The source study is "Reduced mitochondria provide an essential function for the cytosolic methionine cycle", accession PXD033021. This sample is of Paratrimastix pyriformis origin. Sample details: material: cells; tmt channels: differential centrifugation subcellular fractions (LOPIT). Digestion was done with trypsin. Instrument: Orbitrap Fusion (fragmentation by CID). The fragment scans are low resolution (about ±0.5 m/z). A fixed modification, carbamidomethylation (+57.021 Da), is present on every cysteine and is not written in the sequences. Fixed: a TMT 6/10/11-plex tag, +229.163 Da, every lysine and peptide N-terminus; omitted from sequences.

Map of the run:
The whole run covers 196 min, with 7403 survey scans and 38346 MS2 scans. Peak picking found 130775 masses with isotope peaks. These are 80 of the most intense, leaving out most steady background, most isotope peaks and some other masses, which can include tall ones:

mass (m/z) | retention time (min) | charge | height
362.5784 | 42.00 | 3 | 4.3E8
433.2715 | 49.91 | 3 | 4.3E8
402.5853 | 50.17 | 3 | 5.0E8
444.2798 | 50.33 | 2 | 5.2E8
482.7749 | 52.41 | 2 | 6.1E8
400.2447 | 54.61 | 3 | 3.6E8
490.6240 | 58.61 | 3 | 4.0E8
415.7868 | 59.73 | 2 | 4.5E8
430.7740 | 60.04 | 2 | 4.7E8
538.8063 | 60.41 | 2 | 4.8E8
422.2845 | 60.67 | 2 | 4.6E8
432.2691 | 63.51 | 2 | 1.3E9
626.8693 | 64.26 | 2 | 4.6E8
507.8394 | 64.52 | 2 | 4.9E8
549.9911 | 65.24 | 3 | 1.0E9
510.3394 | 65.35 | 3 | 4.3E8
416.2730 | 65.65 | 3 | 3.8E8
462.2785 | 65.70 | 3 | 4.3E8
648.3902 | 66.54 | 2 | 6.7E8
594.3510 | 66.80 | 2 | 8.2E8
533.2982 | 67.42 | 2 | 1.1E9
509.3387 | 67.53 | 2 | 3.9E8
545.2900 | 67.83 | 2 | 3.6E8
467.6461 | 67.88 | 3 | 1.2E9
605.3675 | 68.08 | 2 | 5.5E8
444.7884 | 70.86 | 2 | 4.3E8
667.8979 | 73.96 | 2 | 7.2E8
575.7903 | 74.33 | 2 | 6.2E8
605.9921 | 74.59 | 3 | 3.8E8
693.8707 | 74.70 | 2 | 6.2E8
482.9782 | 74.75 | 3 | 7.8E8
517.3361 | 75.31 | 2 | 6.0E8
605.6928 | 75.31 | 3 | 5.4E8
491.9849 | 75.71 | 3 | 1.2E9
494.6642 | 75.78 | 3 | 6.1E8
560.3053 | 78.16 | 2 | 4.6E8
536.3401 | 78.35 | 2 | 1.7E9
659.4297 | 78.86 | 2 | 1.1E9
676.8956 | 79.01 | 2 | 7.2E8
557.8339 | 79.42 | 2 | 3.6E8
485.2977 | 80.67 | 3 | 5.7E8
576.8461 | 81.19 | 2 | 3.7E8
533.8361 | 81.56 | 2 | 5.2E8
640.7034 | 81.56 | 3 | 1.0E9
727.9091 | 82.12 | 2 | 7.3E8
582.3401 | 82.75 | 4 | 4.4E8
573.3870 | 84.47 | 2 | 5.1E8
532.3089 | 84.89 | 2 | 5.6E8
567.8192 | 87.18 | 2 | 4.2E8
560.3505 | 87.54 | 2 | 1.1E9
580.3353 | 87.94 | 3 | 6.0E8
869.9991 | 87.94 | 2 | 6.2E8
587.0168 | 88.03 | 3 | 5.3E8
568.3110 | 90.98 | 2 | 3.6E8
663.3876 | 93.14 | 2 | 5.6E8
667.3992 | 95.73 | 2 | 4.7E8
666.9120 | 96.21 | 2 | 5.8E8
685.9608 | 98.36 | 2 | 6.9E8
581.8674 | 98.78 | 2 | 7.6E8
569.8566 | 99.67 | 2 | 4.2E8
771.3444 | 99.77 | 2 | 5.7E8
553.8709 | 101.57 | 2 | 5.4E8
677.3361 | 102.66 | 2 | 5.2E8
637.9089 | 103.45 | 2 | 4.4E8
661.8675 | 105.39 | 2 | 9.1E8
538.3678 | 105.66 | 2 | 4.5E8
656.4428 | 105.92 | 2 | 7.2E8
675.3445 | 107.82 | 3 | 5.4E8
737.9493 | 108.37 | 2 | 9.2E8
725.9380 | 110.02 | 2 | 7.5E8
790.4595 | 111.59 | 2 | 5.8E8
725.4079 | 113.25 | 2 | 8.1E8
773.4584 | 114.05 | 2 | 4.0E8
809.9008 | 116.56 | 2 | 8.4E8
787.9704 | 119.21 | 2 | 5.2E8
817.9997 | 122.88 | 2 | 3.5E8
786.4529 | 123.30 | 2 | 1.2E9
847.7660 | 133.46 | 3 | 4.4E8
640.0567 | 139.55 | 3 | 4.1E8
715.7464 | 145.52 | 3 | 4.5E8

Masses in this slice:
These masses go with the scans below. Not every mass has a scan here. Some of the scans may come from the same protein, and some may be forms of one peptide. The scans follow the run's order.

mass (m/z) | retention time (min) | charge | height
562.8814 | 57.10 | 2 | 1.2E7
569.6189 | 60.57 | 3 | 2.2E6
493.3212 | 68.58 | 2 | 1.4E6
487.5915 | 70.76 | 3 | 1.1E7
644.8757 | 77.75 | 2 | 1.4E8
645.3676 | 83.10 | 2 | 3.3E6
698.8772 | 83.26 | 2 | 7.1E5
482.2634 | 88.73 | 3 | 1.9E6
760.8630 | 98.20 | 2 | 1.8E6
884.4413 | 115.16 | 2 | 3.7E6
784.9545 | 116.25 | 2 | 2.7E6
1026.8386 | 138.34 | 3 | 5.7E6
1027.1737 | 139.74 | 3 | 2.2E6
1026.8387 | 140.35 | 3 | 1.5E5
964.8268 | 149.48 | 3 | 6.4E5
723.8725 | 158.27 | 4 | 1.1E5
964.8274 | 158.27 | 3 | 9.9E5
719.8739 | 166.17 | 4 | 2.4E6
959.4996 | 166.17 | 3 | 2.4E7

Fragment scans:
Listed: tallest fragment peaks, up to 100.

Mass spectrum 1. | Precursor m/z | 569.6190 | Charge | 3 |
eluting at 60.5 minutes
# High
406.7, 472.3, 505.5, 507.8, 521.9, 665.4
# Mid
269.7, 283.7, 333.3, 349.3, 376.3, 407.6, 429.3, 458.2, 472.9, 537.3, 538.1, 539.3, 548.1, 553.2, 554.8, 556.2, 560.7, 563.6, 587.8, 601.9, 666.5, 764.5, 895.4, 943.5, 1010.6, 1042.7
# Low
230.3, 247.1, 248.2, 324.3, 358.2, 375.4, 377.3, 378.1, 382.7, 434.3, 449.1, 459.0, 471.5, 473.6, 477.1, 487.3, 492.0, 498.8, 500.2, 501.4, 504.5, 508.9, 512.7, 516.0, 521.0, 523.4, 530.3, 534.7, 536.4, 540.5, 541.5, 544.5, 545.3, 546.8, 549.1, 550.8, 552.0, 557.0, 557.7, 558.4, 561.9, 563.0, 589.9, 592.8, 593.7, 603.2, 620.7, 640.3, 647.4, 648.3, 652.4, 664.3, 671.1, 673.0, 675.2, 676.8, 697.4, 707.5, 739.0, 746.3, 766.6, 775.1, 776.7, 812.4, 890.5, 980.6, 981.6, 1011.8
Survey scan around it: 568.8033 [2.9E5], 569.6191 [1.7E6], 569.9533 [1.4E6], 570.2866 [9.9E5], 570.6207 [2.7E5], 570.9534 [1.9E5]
Candidate peptides:
* QAHMDMVCEK - very high
Assigned peaks: y1 +K at 376.3; y2 +E at 505.5; y3 +C at 665.4; y3^2 at 333.3; y4 +V at 764.5; y5 +M at 895.4; y6 +D at 1010.6; b2 +QA at 429.3; b3^2 +H at 283.7; b4 +M at 697.4; b5 +D at 812.4; b5^2 at 406.7; b6 +M at 943.5; b6^2 at 472.3; b7 +V at 1042.7; b7^2 at 521.9; b8^2 +C at 601.9; y3-H2O at 647.4; y1 iso1 at 377.3; y6 iso1 at 1011.8

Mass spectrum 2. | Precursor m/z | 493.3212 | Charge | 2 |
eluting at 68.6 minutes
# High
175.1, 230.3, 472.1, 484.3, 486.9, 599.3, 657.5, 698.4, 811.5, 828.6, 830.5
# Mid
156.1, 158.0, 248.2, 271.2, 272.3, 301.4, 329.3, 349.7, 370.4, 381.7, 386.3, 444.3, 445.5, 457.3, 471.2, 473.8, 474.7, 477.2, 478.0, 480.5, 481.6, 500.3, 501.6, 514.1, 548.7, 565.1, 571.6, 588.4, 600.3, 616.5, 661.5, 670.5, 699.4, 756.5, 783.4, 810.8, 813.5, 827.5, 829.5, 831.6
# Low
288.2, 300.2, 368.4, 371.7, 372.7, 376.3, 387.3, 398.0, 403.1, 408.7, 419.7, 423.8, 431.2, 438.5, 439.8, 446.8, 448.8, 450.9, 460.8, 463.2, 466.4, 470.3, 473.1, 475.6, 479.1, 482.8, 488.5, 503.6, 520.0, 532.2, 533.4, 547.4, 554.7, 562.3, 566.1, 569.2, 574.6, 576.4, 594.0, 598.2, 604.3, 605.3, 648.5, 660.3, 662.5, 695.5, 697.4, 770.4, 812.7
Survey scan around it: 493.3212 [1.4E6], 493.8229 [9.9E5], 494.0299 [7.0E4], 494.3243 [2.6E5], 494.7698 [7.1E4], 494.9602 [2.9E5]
Candidate peptides:
* VGNVVIR - high
Assigned peaks: y1 +R at 175.1; y2 +I at 288.2; y6 at 657.5; b2 +VG at 386.3; b3 +N at 500.3; b4 +V at 599.3; b5 +V at 698.4; b6 +I at 811.5; y1-NH3 at 158.0; y2-NH3 at 271.2; a3 at 472.1; b1 or y6^2 at 329.3; precursor-H2O^2 at 484.3; b5 iso1 at 699.4; b6 iso1 at 812.7

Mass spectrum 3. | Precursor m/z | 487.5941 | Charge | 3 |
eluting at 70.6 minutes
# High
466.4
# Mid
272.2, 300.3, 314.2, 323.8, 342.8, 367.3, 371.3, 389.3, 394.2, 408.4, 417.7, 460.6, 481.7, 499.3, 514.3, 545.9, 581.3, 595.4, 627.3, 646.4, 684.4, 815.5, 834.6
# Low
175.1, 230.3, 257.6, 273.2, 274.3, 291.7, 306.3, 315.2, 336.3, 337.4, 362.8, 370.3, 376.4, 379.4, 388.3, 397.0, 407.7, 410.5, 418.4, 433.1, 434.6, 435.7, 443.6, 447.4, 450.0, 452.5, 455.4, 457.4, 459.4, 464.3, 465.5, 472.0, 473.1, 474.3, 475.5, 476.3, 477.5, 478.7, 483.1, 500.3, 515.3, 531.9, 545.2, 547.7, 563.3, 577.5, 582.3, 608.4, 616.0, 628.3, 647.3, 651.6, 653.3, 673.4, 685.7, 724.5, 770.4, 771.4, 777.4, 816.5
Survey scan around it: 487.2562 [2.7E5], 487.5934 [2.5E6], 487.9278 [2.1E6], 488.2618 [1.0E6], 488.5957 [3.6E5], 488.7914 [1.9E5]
Candidate peptides:
* HFLGMM[+15.9949]QVPR - very high
Assigned peaks: y2 +PR at 272.2; y3 +V at 371.3; y4 +Q at 499.3; y5 +M[+15.9949] at 646.4; y5^2 at 323.8; y6 +M at 777.4; y6^2 at 389.3; y7 +G at 834.6; y7^2 at 417.7; y8^2 +L at 474.3; y9^2 +F at 547.7; b1 +H at 367.3; b2 +F at 514.3; b2^2 at 257.6; b3 +L at 627.3; b3^2 at 314.2; b4 +G at 684.4; b4^2 at 342.8; b5 +M at 815.5; b5^2 at 408.4; b7^2 +M[+15.9949]Q at 545.9; b8^2 +V at 595.4; y4 iso1 at 500.3; b2 iso1 at 515.3; b3 iso1 at 628.3; y5 iso1 at 647.3; b5 iso1 at 816.5

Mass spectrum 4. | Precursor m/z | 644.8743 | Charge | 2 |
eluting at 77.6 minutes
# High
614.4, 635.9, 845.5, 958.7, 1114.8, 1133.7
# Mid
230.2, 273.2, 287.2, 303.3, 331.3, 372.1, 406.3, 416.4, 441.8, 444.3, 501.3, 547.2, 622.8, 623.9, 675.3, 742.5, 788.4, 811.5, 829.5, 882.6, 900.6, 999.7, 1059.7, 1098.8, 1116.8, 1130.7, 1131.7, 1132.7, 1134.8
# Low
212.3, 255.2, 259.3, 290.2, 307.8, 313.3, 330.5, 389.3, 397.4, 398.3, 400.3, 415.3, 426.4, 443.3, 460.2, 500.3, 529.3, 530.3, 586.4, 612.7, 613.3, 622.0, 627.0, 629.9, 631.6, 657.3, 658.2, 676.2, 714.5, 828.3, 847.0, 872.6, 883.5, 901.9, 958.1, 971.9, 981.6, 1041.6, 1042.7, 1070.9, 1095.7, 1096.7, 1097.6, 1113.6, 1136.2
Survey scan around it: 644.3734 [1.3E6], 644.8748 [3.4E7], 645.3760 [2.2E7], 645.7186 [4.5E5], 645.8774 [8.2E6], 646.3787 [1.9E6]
Candidate peptides:
* TLGLQSAVDR - very high
Assigned peaks: y2 +DR at 290.2; y3 +V at 389.3; y4 +A at 460.2; y5 +S at 547.2; y6 +Q at 675.3; y7 +L at 788.4; y8 +G at 845.5; y9 +L at 958.7; b1 +T at 331.3; b2 +L at 444.3; b3 +G at 501.3; b4 +L at 614.4; b5 +Q at 742.5; b6 +S at 829.5; b7 +A at 900.6; b8 +V at 999.7; b9 +D at 1114.8; y2-NH3 at 273.2; y5-NH3 at 530.3; y6-H2O at 657.3; b2-H2O at 426.4; b6-H2O at 811.5; b7-H2O at 882.6; b9-H2O at 1096.7; a1 at 303.3; a2 at 416.4; a4 at 586.4; precursor-H2O^2 at 635.9; y6 iso1 at 676.2

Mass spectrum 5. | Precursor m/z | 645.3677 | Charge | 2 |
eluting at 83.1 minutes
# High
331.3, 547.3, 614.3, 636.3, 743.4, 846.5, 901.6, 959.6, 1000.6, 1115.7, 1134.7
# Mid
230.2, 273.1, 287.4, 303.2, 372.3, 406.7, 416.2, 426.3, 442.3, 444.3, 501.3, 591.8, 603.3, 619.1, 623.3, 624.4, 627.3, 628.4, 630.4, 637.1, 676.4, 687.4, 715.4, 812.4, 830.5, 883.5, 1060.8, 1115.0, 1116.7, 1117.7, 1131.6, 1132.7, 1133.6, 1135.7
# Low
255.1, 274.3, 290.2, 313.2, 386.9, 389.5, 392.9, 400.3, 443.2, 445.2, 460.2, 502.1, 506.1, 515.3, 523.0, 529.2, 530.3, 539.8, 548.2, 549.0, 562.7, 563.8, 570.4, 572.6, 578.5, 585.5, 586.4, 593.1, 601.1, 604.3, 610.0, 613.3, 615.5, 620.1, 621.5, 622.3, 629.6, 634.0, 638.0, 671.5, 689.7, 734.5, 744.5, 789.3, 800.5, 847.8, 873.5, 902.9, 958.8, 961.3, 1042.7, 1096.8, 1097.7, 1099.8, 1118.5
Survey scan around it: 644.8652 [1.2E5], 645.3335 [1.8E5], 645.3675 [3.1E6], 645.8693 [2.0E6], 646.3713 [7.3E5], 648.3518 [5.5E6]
Compared with scan 4, this peptide measures about 0.99 Da heavier. Recurring here: that scan's b1, b2, b3, b4, y4 and y5.
Candidate peptides:
* TLGLQ[+0.9840]SAVDR - very high
Assigned peaks: y4 at 460.2; y5 +S at 547.3; y6 +Q[+0.9840] at 676.4; y8 +GL at 846.5; y9 +L at 959.6; b1 +T at 331.3; b2 +L at 444.3; b3 +G at 501.3; b4 +L at 614.3; b5 +Q[+0.9840] at 743.4; b6 +S at 830.5; b7 +A at 901.6; b8 +V at 1000.6; b9 +D at 1115.7; y2-NH3 at 273.1; y3-NH3 at 372.3; y4-H2O at 442.3; y5-NH3 at 530.3; b2-H2O at 426.3; b7-H2O at 883.5; b9-H2O at 1097.7; a1 at 303.2; a4 at 586.4; a5 at 715.4; a7 at 873.5; precursor-H2O^2 at 636.3; b2 iso1 at 445.2; b3 iso1 at 502.1; y5 iso1 at 548.2; b4 iso1 at 615.5; b5 iso1 at 744.5; b9 iso1 at 1116.7

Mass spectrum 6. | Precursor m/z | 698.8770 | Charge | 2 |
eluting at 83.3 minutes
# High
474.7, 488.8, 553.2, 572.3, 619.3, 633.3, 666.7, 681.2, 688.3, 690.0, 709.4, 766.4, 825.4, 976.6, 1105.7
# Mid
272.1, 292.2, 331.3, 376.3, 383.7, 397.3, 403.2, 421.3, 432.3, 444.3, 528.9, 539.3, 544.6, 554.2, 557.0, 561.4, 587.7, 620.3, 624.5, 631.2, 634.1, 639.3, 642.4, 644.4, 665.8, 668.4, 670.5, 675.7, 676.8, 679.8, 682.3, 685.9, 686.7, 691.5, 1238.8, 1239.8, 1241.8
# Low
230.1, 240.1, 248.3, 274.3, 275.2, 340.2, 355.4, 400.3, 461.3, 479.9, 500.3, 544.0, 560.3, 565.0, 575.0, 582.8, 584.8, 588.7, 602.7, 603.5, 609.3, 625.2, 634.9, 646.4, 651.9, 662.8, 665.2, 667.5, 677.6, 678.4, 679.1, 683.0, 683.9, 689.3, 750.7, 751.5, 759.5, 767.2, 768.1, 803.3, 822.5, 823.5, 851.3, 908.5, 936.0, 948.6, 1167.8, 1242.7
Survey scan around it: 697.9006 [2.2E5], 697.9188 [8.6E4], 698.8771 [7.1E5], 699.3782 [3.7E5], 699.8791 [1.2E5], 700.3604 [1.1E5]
Candidate peptides:
* TIQHGPIECL - very high
Assigned peaks: y2 +CL at 292.2; y3 +E at 421.3; y5 +PI at 631.2; y6 +G at 688.3; y7 +H at 825.4; b1 +T at 331.3; b2 +I at 444.3; b3 +Q at 572.3; b4 +H at 709.4; b5 +G at 766.4; b5^2 at 383.7; b7 +PI at 976.6; b7^2 at 488.8; b8 +E at 1105.7; b8^2 at 553.2; b9^2 +C at 633.3; y3-H2O at 403.2; b4-H2O at 691.5; precursor-H2O^2 at 690.0; y6 iso1 at 689.3

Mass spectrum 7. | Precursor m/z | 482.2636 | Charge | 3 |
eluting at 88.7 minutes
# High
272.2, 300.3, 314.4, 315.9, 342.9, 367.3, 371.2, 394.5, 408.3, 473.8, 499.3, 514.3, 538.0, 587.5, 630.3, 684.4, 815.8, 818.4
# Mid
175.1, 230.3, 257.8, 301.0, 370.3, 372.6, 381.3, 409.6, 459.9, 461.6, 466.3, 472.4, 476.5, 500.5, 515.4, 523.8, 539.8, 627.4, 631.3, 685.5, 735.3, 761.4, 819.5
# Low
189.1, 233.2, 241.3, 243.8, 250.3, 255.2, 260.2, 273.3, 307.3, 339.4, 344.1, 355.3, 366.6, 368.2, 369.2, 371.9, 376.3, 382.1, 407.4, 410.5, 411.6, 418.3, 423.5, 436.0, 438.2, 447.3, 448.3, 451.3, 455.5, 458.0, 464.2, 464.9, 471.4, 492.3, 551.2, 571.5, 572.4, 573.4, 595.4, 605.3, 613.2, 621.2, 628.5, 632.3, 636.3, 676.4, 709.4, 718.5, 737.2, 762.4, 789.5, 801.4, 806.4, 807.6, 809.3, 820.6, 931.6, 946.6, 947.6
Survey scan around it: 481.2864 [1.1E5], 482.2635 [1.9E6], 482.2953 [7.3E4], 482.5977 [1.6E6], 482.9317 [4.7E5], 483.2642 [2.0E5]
Against scan 3, the neutral mass is about 15.99 Da lighter. Shared peaks include that scan's b3, b3^2, b4, b4^2, b5^2, y2, y3 and y4. Shifted by that mass, divided by the ion's charge: that scan's b7^2 to 538.0, b8^2 to 587.5, y5 to 630.3, y5^2 to 315.9, y6 to 761.4.
Candidate peptides:
* HFLGMMQVPR - very high
Assigned peaks: y1 +R at 175.1; y2 +P at 272.2; y3 +V at 371.2; y4 +Q at 499.3; y5 +M at 630.3; y5^2 at 315.9; y6 +M at 761.4; y6^2 at 381.3; y7 +G at 818.4; y8 +L at 931.6; y8^2 at 466.3; y9^2 +F at 539.8; b1 +H at 367.3; b2 +F at 514.3; b2^2 at 257.8; b3 +L at 627.4; b3^2 at 314.4; b4 +G at 684.4; b4^2 at 342.9; b5^2 +M at 408.3; b6 +M at 946.6; b6^2 at 473.8; b7^2 +Q at 538.0; b8^2 +V at 587.5; y2-NH3 at 255.2; precursor-H2O^3 at 476.5; b1 iso1 at 368.2; y4 iso1 at 500.5; b2 iso1 at 515.4; b3 iso1 at 628.5; y5 iso1 at 631.3; b4 iso1 at 685.5; y6 iso1 at 762.4; y7 iso1 at 819.5; b6 iso1 at 947.6

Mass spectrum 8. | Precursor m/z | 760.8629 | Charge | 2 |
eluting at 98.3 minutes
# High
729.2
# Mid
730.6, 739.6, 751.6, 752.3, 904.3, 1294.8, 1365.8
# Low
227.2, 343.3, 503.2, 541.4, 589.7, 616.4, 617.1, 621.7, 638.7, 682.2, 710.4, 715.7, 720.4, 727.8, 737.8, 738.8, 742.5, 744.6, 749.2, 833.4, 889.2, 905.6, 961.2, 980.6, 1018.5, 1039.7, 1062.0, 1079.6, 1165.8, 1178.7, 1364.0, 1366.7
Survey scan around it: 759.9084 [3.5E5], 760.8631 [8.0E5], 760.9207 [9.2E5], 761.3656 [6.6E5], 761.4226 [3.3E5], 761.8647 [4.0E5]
Candidate peptides:
* ICIGCAGGFEAH - very high
Assigned peaks: y9 at 905.6; y11 +CI at 1178.7; b9 at 1165.8; b10 +E at 1294.8; b11 +A at 1365.8; precursor-H2O^2 at 752.3; b11 iso1 at 1366.7

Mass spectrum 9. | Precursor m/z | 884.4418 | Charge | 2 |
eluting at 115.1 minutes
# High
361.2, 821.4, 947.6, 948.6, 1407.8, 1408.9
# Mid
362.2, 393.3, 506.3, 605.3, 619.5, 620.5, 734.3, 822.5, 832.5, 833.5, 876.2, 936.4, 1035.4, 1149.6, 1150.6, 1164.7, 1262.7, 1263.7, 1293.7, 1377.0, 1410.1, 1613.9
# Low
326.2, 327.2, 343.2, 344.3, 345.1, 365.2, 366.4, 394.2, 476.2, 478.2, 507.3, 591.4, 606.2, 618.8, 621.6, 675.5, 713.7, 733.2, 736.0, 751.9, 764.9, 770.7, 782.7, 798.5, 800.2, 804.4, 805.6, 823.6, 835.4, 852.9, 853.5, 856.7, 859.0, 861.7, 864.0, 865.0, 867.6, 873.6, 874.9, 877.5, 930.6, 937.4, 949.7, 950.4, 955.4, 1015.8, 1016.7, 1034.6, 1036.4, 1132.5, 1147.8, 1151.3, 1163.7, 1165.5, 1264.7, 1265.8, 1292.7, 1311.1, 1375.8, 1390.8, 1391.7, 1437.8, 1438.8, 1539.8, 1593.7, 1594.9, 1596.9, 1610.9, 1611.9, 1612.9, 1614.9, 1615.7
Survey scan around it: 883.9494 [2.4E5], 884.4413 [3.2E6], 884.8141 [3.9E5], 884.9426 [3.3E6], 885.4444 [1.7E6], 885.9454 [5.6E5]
Candidate peptides:
* YLINVDSEEDWR - very high
Assigned peaks: y2 +WR at 361.2; y3 +D at 476.2; y4 +E at 605.3; y5 +E at 734.3; y6 +S at 821.4; y7 +D at 936.4; y8 +V at 1035.4; y9 +N at 1149.6; y10 +I at 1262.7; y11 +L at 1375.8; b1 +Y at 393.3; b2 +L at 506.3; b3 +I at 619.5; b5 +NV at 832.5; b6 +D at 947.6; b7 +S at 1034.6; b8 +E at 1163.7; b9 +E at 1292.7; b10 +D at 1407.8; y2-NH3 at 344.3; y6-NH3 at 804.4; b10-NH3 at 1390.8; a1 at 365.2; a3 at 591.4; precursor-NH3^2 at 876.2; y2 iso1 at 362.2; b1 iso1 at 394.2; b2 iso1 at 507.3; y4 iso1 at 606.2; y6 iso1 at 822.5; y7 iso1 at 937.4; b10-NH3 iso1 at 1391.7

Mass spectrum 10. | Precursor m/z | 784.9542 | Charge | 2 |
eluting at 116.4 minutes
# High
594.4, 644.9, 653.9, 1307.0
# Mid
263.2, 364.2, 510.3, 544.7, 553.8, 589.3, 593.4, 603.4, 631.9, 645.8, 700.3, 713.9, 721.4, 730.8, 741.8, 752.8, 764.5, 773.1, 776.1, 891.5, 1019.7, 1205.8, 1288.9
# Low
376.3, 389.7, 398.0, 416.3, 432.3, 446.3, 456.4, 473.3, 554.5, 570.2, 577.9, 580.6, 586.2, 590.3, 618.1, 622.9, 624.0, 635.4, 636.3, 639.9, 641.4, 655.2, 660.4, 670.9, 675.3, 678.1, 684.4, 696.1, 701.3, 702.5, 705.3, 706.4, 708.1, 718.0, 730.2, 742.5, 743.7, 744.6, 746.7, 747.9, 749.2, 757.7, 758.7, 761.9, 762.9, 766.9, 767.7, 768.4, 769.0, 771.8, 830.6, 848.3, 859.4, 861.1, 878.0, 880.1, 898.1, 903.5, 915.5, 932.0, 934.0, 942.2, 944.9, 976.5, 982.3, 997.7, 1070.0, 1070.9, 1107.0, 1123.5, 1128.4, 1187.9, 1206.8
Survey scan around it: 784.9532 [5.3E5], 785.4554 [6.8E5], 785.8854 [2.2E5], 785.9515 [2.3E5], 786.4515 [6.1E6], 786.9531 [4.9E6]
Candidate peptides:
* LLHQGIQSVTPF - very high
Assigned peaks: y2 +PF at 263.2; y3 +T at 364.2; y8 at 848.3; y9 +Q at 976.5; b3 +LLH at 593.4; b4 +Q at 721.4; b6 +GI at 891.5; b7 +Q at 1019.7; b7^2 at 510.3; b8^2 +S at 553.8; b9 +V at 1205.8; b9^2 at 603.4; b10 +T at 1307.0; b10^2 at 653.9; b9-H2O^2 at 594.4; b10-H2O at 1288.9; b10-H2O^2 at 644.9; precursor-H2O^2 at 776.1; b9 iso1 at 1206.8

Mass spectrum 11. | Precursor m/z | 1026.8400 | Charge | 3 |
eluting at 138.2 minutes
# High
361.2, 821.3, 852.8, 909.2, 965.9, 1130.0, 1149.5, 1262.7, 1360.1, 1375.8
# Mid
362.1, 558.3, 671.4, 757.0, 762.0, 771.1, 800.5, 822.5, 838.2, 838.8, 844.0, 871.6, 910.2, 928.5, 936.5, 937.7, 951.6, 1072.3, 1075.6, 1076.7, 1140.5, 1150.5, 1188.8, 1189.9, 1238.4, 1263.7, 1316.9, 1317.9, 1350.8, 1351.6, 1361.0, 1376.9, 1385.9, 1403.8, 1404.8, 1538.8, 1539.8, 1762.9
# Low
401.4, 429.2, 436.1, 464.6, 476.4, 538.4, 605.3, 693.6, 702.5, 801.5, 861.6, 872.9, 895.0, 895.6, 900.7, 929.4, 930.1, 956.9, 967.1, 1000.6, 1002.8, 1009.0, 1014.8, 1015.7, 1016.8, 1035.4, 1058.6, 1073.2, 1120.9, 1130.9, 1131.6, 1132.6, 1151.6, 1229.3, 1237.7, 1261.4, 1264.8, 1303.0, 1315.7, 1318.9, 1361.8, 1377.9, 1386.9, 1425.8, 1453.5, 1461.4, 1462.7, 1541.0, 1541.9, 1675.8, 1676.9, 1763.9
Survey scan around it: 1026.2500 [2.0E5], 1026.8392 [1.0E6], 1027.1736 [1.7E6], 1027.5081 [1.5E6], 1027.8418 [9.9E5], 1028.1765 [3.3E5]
Against scan 9, this peptide measures about 1310.63 Da heavier. Shared peaks include that scan's y3, y4, y6, y7, y8, y9, y10 and y11.
Candidate peptides:
* GAAEIEAGFLQSHYLINVDSEEDWR - very high
Assigned peaks: y2 +WR at 361.2; y3 +D at 476.4; y4 +E at 605.3; y6 +SE at 821.3; y7 +D at 936.5; y8 +V at 1035.4; y9 +N at 1149.5; y10 +I at 1262.7; y11 +L at 1375.8; y12 +Y at 1538.8; y13 +H at 1675.8; y13^2 at 838.8; y14 +S at 1762.9; y19^2 at 1140.5; y21^2 +IE at 1261.4; b4 at 558.3; b5 +I at 671.4; b6 +E at 800.5; b7 +A at 871.6; b8 +G at 928.5; b9 +F at 1075.6; b10 +L at 1188.8; b12 +QS at 1403.8; b12^2 at 702.5; b13^2 +H at 771.1; b14^2 +Y at 852.8; b15^2 +L at 909.2; b16^2 +I at 965.9; b18^2 +NV at 1072.3; b19^2 +D at 1130.0; b21^2 +SE at 1237.7; b23^2 +ED at 1360.1; b13-H2O^2 at 762.0; y22-H2O^2 or b11 at 1316.9; y2 iso1 at 362.1; b6 iso1 at 801.5; y6 iso1 at 822.5; b8 iso1 at 929.4; y7 iso1 at 937.7; b9 iso1 at 1076.7; y9 iso1 at 1150.5; b10 iso1 at 1189.9; y10 iso1 at 1263.7; y11 iso1 at 1376.9; b12 iso1 at 1404.8; y12 iso1 at 1539.8; y13 iso1 at 1676.9; y14 iso1 at 1763.9

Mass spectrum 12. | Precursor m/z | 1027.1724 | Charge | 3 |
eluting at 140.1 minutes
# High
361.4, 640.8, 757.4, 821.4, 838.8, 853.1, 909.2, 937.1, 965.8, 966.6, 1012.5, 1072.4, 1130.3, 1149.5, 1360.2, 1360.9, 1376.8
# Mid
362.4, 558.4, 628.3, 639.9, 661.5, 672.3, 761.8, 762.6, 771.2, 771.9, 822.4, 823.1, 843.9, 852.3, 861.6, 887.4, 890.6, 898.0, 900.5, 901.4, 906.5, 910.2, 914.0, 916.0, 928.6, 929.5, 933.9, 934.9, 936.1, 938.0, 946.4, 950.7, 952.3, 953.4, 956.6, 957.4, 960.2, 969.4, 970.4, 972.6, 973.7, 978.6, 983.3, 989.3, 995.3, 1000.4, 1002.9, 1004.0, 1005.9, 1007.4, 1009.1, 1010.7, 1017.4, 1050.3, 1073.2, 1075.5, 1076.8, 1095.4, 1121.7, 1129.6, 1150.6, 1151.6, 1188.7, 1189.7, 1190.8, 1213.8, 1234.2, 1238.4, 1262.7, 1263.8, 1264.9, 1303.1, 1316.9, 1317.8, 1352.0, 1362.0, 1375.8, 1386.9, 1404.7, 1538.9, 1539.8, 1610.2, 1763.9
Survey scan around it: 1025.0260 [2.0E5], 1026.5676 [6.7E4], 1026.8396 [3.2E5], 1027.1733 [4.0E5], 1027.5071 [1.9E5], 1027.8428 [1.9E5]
Candidate peptides:
* GAAEIEAGFLQ[+0.9840]SHYLINVDSEEDWR - low
* GAAEIEAGFLQSHYLIN[+0.9840]VDSEEDWR - very low
Assigned peaks (first sequence): y2 +WR at 361.4; y6 at 821.4; y9 +NVD at 1149.5; y10 +I at 1262.7; y11 +L at 1375.8; y12 +Y at 1538.9; y13^2 +H at 838.8; y15^2 +Q[+0.9840]S at 946.4; y16^2 +L at 1002.9; y17^2 +F at 1076.8; b4 at 558.4; b8 at 928.6; b9 +F at 1075.5; b10 +L at 1188.7; b12 +Q[+0.9840]S at 1404.7; b14^2 +HY at 853.1; b15^2 +L at 909.2; b16^2 +I at 965.8; b18^2 +NV at 1072.4; b19^2 +D at 1130.3; b21^2 +SE at 1238.4; b22^2 +E at 1303.1; b23^2 +D at 1360.2; y8-H2O at 1017.4; b14-H2O^2 at 843.9; b15-H2O^2 or a8 at 900.5; y2 iso1 at 362.4; y6 iso1 at 822.4; y9 iso1 at 1150.6; y10 iso1 at 1263.8

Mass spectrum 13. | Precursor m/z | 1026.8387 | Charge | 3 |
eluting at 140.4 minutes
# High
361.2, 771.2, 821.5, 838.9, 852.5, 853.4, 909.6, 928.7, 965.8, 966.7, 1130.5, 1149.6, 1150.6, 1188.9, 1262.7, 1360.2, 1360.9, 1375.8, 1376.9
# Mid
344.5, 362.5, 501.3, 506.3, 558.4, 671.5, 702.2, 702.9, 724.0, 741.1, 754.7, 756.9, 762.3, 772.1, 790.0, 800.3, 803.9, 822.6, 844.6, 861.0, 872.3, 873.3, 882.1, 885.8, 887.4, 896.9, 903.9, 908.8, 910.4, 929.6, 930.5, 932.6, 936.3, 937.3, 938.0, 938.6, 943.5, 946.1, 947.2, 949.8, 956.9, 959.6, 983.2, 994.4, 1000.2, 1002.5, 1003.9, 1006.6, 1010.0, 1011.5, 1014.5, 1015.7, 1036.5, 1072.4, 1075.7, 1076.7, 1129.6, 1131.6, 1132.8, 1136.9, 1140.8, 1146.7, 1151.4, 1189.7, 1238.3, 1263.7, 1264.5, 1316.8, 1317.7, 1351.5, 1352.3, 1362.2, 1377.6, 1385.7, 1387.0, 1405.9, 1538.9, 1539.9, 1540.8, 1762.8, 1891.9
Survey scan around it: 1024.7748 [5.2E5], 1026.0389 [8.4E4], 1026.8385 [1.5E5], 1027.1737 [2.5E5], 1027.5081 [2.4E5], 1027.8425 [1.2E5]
The same precursor as scan 11, but 2 min later. The peaks in common include scan 11's y2, y6, y7, y9, y10, y11, y12 and y14.
Candidate peptides:
* GAAEIEAGFLQSHYLINVDSEEDWR - very high
Assigned peaks: y2 +WR at 361.2; y6 at 821.5; y7 +D at 936.3; y9 +NV at 1149.6; y10 +I at 1262.7; y11 +L at 1375.8; y12 +Y at 1538.9; y14 +SH at 1762.8; y14^2 at 882.1; y15^2 +Q at 946.1; y16^2 +L at 1002.5; y23^2 at 1360.9; b4 at 558.4; b5 +I at 671.5; b8 +EAG at 928.7; b9 +F at 1075.7; b10 +L at 1188.9; b11 +Q at 1316.8; b12^2 +S at 702.9; b13 +H at 1540.8; b13^2 at 771.2; b14^2 +Y at 852.5; b16^2 +LI at 965.8; b18^2 +NV at 1072.4; b19^2 +D at 1129.6; b12-H2O at 1385.7; b13-H2O^2 at 762.3; y6 iso1 at 822.6; b8 iso1 at 929.6; y7 iso1 at 937.3; b10 iso1 at 1189.7; y10 iso1 at 1263.7; y12 iso1 at 1539.9

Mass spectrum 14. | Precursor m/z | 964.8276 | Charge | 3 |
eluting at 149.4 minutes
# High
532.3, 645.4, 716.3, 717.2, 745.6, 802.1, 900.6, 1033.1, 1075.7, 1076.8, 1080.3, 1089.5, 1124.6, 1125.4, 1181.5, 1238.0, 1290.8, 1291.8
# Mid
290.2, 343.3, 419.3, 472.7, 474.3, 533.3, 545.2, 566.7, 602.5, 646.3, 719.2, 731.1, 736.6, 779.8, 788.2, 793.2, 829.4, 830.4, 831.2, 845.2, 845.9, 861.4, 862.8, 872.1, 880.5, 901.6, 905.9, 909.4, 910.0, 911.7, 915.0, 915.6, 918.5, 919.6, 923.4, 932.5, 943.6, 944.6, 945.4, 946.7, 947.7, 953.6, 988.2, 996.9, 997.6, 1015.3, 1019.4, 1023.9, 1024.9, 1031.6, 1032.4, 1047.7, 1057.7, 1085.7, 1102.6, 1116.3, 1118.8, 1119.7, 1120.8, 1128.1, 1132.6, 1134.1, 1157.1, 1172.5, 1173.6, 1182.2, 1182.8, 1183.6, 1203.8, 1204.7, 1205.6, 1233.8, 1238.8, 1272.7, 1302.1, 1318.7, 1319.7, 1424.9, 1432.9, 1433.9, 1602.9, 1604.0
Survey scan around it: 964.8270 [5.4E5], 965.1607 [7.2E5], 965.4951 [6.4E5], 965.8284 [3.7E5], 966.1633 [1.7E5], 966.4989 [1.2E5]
Candidate peptides:
* LMATNTTLGADNGIGDAM[+15.9949]ALAILEDR - very high
Assigned peaks: y2 +DR at 290.2; y3 +E at 419.3; y4 +L at 532.3; y5 +I at 645.4; y6 +A at 716.3; y7 +L at 829.4; y8 +A at 900.6; y9 +M[+15.9949] at 1047.7; y10 +A at 1118.8; y11 +D at 1233.8; y12 +G at 1290.8; y14^2 +GI at 731.1; y15^2 +N at 788.2; y18^2 +GAD at 909.4; b1 +L at 343.3; b2 +M at 474.3; b3 +A at 545.2; b6 +TNT at 861.4; b8 +TL at 1075.7; b9 +G at 1132.6; b10 +A at 1203.8; b11 +D at 1318.7; b12 +N at 1432.9; b13^2 +G at 745.6; b14 +I at 1602.9; b14^2 at 802.1; b17^2 +GDA at 923.4; b19^2 +M[+15.9949]A at 1032.4; b20^2 +L at 1089.5; b22^2 +AI at 1181.5; b23^2 +L at 1238.0; y12-H2O at 1272.7; y17-H2O^2 at 872.1; b8-H2O at 1057.7; b13-H2O^2 at 736.6; b14-H2O^2 at 793.2; b18-H2O^2 at 988.2; b20-H2O^2 at 1080.3; y4 iso1 at 533.3; y5 iso1 at 646.3; y6 iso1 at 717.2; y8 iso1 at 901.6; b8 iso1 at 1076.8; b10 iso1 at 1204.7; y12 iso1 at 1291.8; b11 iso1 at 1319.7; b12 iso1 at 1433.9; b14 iso1 at 1604.0

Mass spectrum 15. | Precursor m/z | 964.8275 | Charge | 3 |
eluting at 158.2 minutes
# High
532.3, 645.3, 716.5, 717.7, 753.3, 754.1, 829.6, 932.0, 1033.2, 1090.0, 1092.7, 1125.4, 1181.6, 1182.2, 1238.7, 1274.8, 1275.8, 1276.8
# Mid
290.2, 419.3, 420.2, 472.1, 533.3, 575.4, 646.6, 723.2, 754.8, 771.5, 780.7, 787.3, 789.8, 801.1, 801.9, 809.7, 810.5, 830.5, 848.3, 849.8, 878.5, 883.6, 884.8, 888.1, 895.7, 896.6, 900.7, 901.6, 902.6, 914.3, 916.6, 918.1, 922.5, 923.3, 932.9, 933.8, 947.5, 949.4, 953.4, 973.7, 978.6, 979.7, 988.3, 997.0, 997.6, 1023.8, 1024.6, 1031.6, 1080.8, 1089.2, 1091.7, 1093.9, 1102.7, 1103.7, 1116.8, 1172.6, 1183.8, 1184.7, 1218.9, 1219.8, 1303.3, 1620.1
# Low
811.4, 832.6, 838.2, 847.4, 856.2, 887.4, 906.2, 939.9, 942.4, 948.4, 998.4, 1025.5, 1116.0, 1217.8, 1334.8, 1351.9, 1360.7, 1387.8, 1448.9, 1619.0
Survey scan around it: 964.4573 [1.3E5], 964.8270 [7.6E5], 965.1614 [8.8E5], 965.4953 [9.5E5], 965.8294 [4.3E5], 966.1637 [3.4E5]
The same precursor as scan 14, but 9 min later. A modification may sit on another residue here, which would move the fragments between the two sites. The peaks in common include scan 14's b22^2, y2, y3, y4, y5, y6, y7 and y8.
Candidate peptides:
* LM[+15.9949]ATNTTLGADNGIGDAMALAILEDR - very high
Assigned peaks: y2 +DR at 290.2; y3 +E at 419.3; y4 +L at 532.3; y5 +I at 645.3; y6 +A at 716.5; y7 +L at 829.6; y8 +A at 900.7; y9 +M at 1031.6; y10 +A at 1102.7; y11 +D at 1217.8; y12 +G at 1274.8; y13 +I at 1387.8; y14^2 +G at 723.2; y25^2 at 1275.8; b7 at 978.6; b8 +L at 1091.7; b10 +GA at 1219.8; b11 +D at 1334.8; b12 +N at 1448.9; b13^2 +G at 753.3; b14 +I at 1619.0; b17^2 +GDA at 932.0; b18^2 +M at 997.0; b20^2 +AL at 1089.2; b22^2 +AI at 1181.6; y8-NH3 at 883.6; b14-H2O^2 at 801.1; b19-H2O^2 at 1023.8; y3 iso1 at 420.2; y4 iso1 at 533.3; y7 iso1 at 830.5; b7 iso1 at 979.7

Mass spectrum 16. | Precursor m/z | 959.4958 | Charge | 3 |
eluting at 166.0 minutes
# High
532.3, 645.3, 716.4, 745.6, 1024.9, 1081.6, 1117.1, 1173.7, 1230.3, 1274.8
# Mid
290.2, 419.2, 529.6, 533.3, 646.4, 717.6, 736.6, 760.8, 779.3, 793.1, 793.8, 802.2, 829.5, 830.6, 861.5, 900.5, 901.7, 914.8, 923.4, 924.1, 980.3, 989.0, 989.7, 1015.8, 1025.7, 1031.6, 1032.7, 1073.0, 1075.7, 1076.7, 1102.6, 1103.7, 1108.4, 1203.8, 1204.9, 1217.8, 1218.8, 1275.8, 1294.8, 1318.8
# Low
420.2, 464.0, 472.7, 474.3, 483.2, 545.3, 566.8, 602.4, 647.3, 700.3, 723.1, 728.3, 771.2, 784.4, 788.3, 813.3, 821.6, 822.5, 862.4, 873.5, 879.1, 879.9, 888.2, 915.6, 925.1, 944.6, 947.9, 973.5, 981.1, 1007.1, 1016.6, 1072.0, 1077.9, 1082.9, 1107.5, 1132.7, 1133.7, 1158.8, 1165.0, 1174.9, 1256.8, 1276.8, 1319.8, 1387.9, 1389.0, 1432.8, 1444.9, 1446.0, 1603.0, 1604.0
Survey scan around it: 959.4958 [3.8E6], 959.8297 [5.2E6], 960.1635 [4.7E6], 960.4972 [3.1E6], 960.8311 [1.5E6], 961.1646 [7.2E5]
Relative to scan 15, this peptide measures about 16.00 Da lighter. Recurring here: that scan's y6, y7, y8, y9, y10, y12, y13 and y14^2. Moved by the same mass, divided by the ion's charge: scan 15's b8 to 1075.7, b10 to 1203.8, b11 to 1318.8, b12 to 1432.8, b13^2 to 745.6.
Candidate peptides:
* LMATNTTLGADNGIGDAMALAILEDR - very high
Assigned peaks: y2 +DR at 290.2; y3 +E at 419.2; y4 +L at 532.3; y5 +I at 645.3; y6 +A at 716.4; y7 +L at 829.5; y8 +A at 900.5; y9 +M at 1031.6; y10 +A at 1102.6; y12 +GD at 1274.8; y13 +I at 1387.9; y14^2 +G at 723.1; b2 +LM at 474.3; b3 +A at 545.3; b6 +TNT at 861.5; b8 +TL at 1075.7; b9 +G at 1132.7; b10 +A at 1203.8; b11 +D at 1318.8; b12 +N at 1432.8; b13^2 +G at 745.6; b14 +I at 1603.0; b14^2 at 802.2; b17^2 +GDA at 923.4; b18^2 +M at 989.0; b19^2 +A at 1024.9; b7-H2O at 944.6; b19-H2O^2 at 1015.8; b20-H2O^2 at 1072.0; y3 iso1 at 420.2; y4 iso1 at 533.3; y6 iso1 at 717.6; b6 iso1 at 862.4; y9 iso1 at 1032.7; b8 iso1 at 1076.7; b9 iso1 at 1133.7; b10 iso1 at 1204.9; y12 iso1 at 1275.8; b11 iso1 at 1319.8; b14 iso1 at 1604.0

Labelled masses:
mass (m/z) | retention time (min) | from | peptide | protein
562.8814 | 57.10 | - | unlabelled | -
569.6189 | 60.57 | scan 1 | QAHMDMVCEK | Aminoacyl-histidine dipeptidase (A0ABQ8UIW2)
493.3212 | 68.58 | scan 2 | VGNVVIR | Aminoacyl-histidine dipeptidase (A0ABQ8UIW2)
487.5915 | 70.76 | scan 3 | HFLGMM[+15.9949]QVPR | Aminoacyl-histidine dipeptidase (A0ABQ8UIW2)
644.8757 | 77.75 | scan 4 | TLGLQSAVDR | Aminoacyl-histidine dipeptidase (A0ABQ8UIW2)
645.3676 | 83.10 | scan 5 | TLGLQ[+0.9840]SAVDR | Aminoacyl-histidine dipeptidase (A0ABQ8UIW2)
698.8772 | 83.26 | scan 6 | TIQHGPIECL | Aminoacyl-histidine dipeptidase (A0ABQ8UIW2)
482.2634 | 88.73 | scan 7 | HFLGMMQVPR | Aminoacyl-histidine dipeptidase (A0ABQ8UIW2)
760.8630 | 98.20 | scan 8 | ICIGCAGGFEAH | Aminoacyl-histidine dipeptidase (A0ABQ8UIW2)
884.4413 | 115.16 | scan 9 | YLINVDSEEDWR | Aminoacyl-histidine dipeptidase (A0ABQ8UIW2)
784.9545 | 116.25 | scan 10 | LLHQGIQSVTPF | Aminoacyl-histidine dipeptidase (A0ABQ8UIW2)
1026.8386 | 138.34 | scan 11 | GAAEIEAGFLQSHYLINVDSEEDWR | Aminoacyl-histidine dipeptidase (A0ABQ8UIW2)
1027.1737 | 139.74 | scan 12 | GAAEIEAGFLQ[+0.9840]SHYLINVDSEEDWR (only a guess) | Aminoacyl-histidine dipeptidase (A0ABQ8UIW2), if the peptide is right
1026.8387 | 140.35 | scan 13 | GAAEIEAGFLQSHYLINVDSEEDWR | Aminoacyl-histidine dipeptidase (A0ABQ8UIW2)
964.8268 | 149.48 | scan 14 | LMATNTTLGADNGIGDAM[+15.9949]ALAILEDR | Aminoacyl-histidine dipeptidase (A0ABQ8UIW2)
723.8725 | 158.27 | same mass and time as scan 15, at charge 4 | LM[+15.9949]ATNTTLGADNGIGDAMALAILEDR | Aminoacyl-histidine dipeptidase (A0ABQ8UIW2)
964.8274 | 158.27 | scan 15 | LM[+15.9949]ATNTTLGADNGIGDAMALAILEDR | Aminoacyl-histidine dipeptidase (A0ABQ8UIW2)
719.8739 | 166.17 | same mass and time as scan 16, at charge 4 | LMATNTTLGADNGIGDAMALAILEDR | Aminoacyl-histidine dipeptidase (A0ABQ8UIW2)
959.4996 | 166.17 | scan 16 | LMATNTTLGADNGIGDAMALAILEDR | Aminoacyl-histidine dipeptidase (A0ABQ8UIW2)

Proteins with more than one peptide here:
- Scans 1, 2, 3, 4, 5, 6, 7, 8, 9, 10, 11, 13, 14, 15 and 16: 10 peptides of Aminoacyl-histidine dipeptidase (PAPYR_4967, A0ABQ8UIW2). These scans cover residues 21-30, 48-64, 80-89, 113-148, 159-195 and 240-251 of its 497 residues. Scan 12 may belong here too.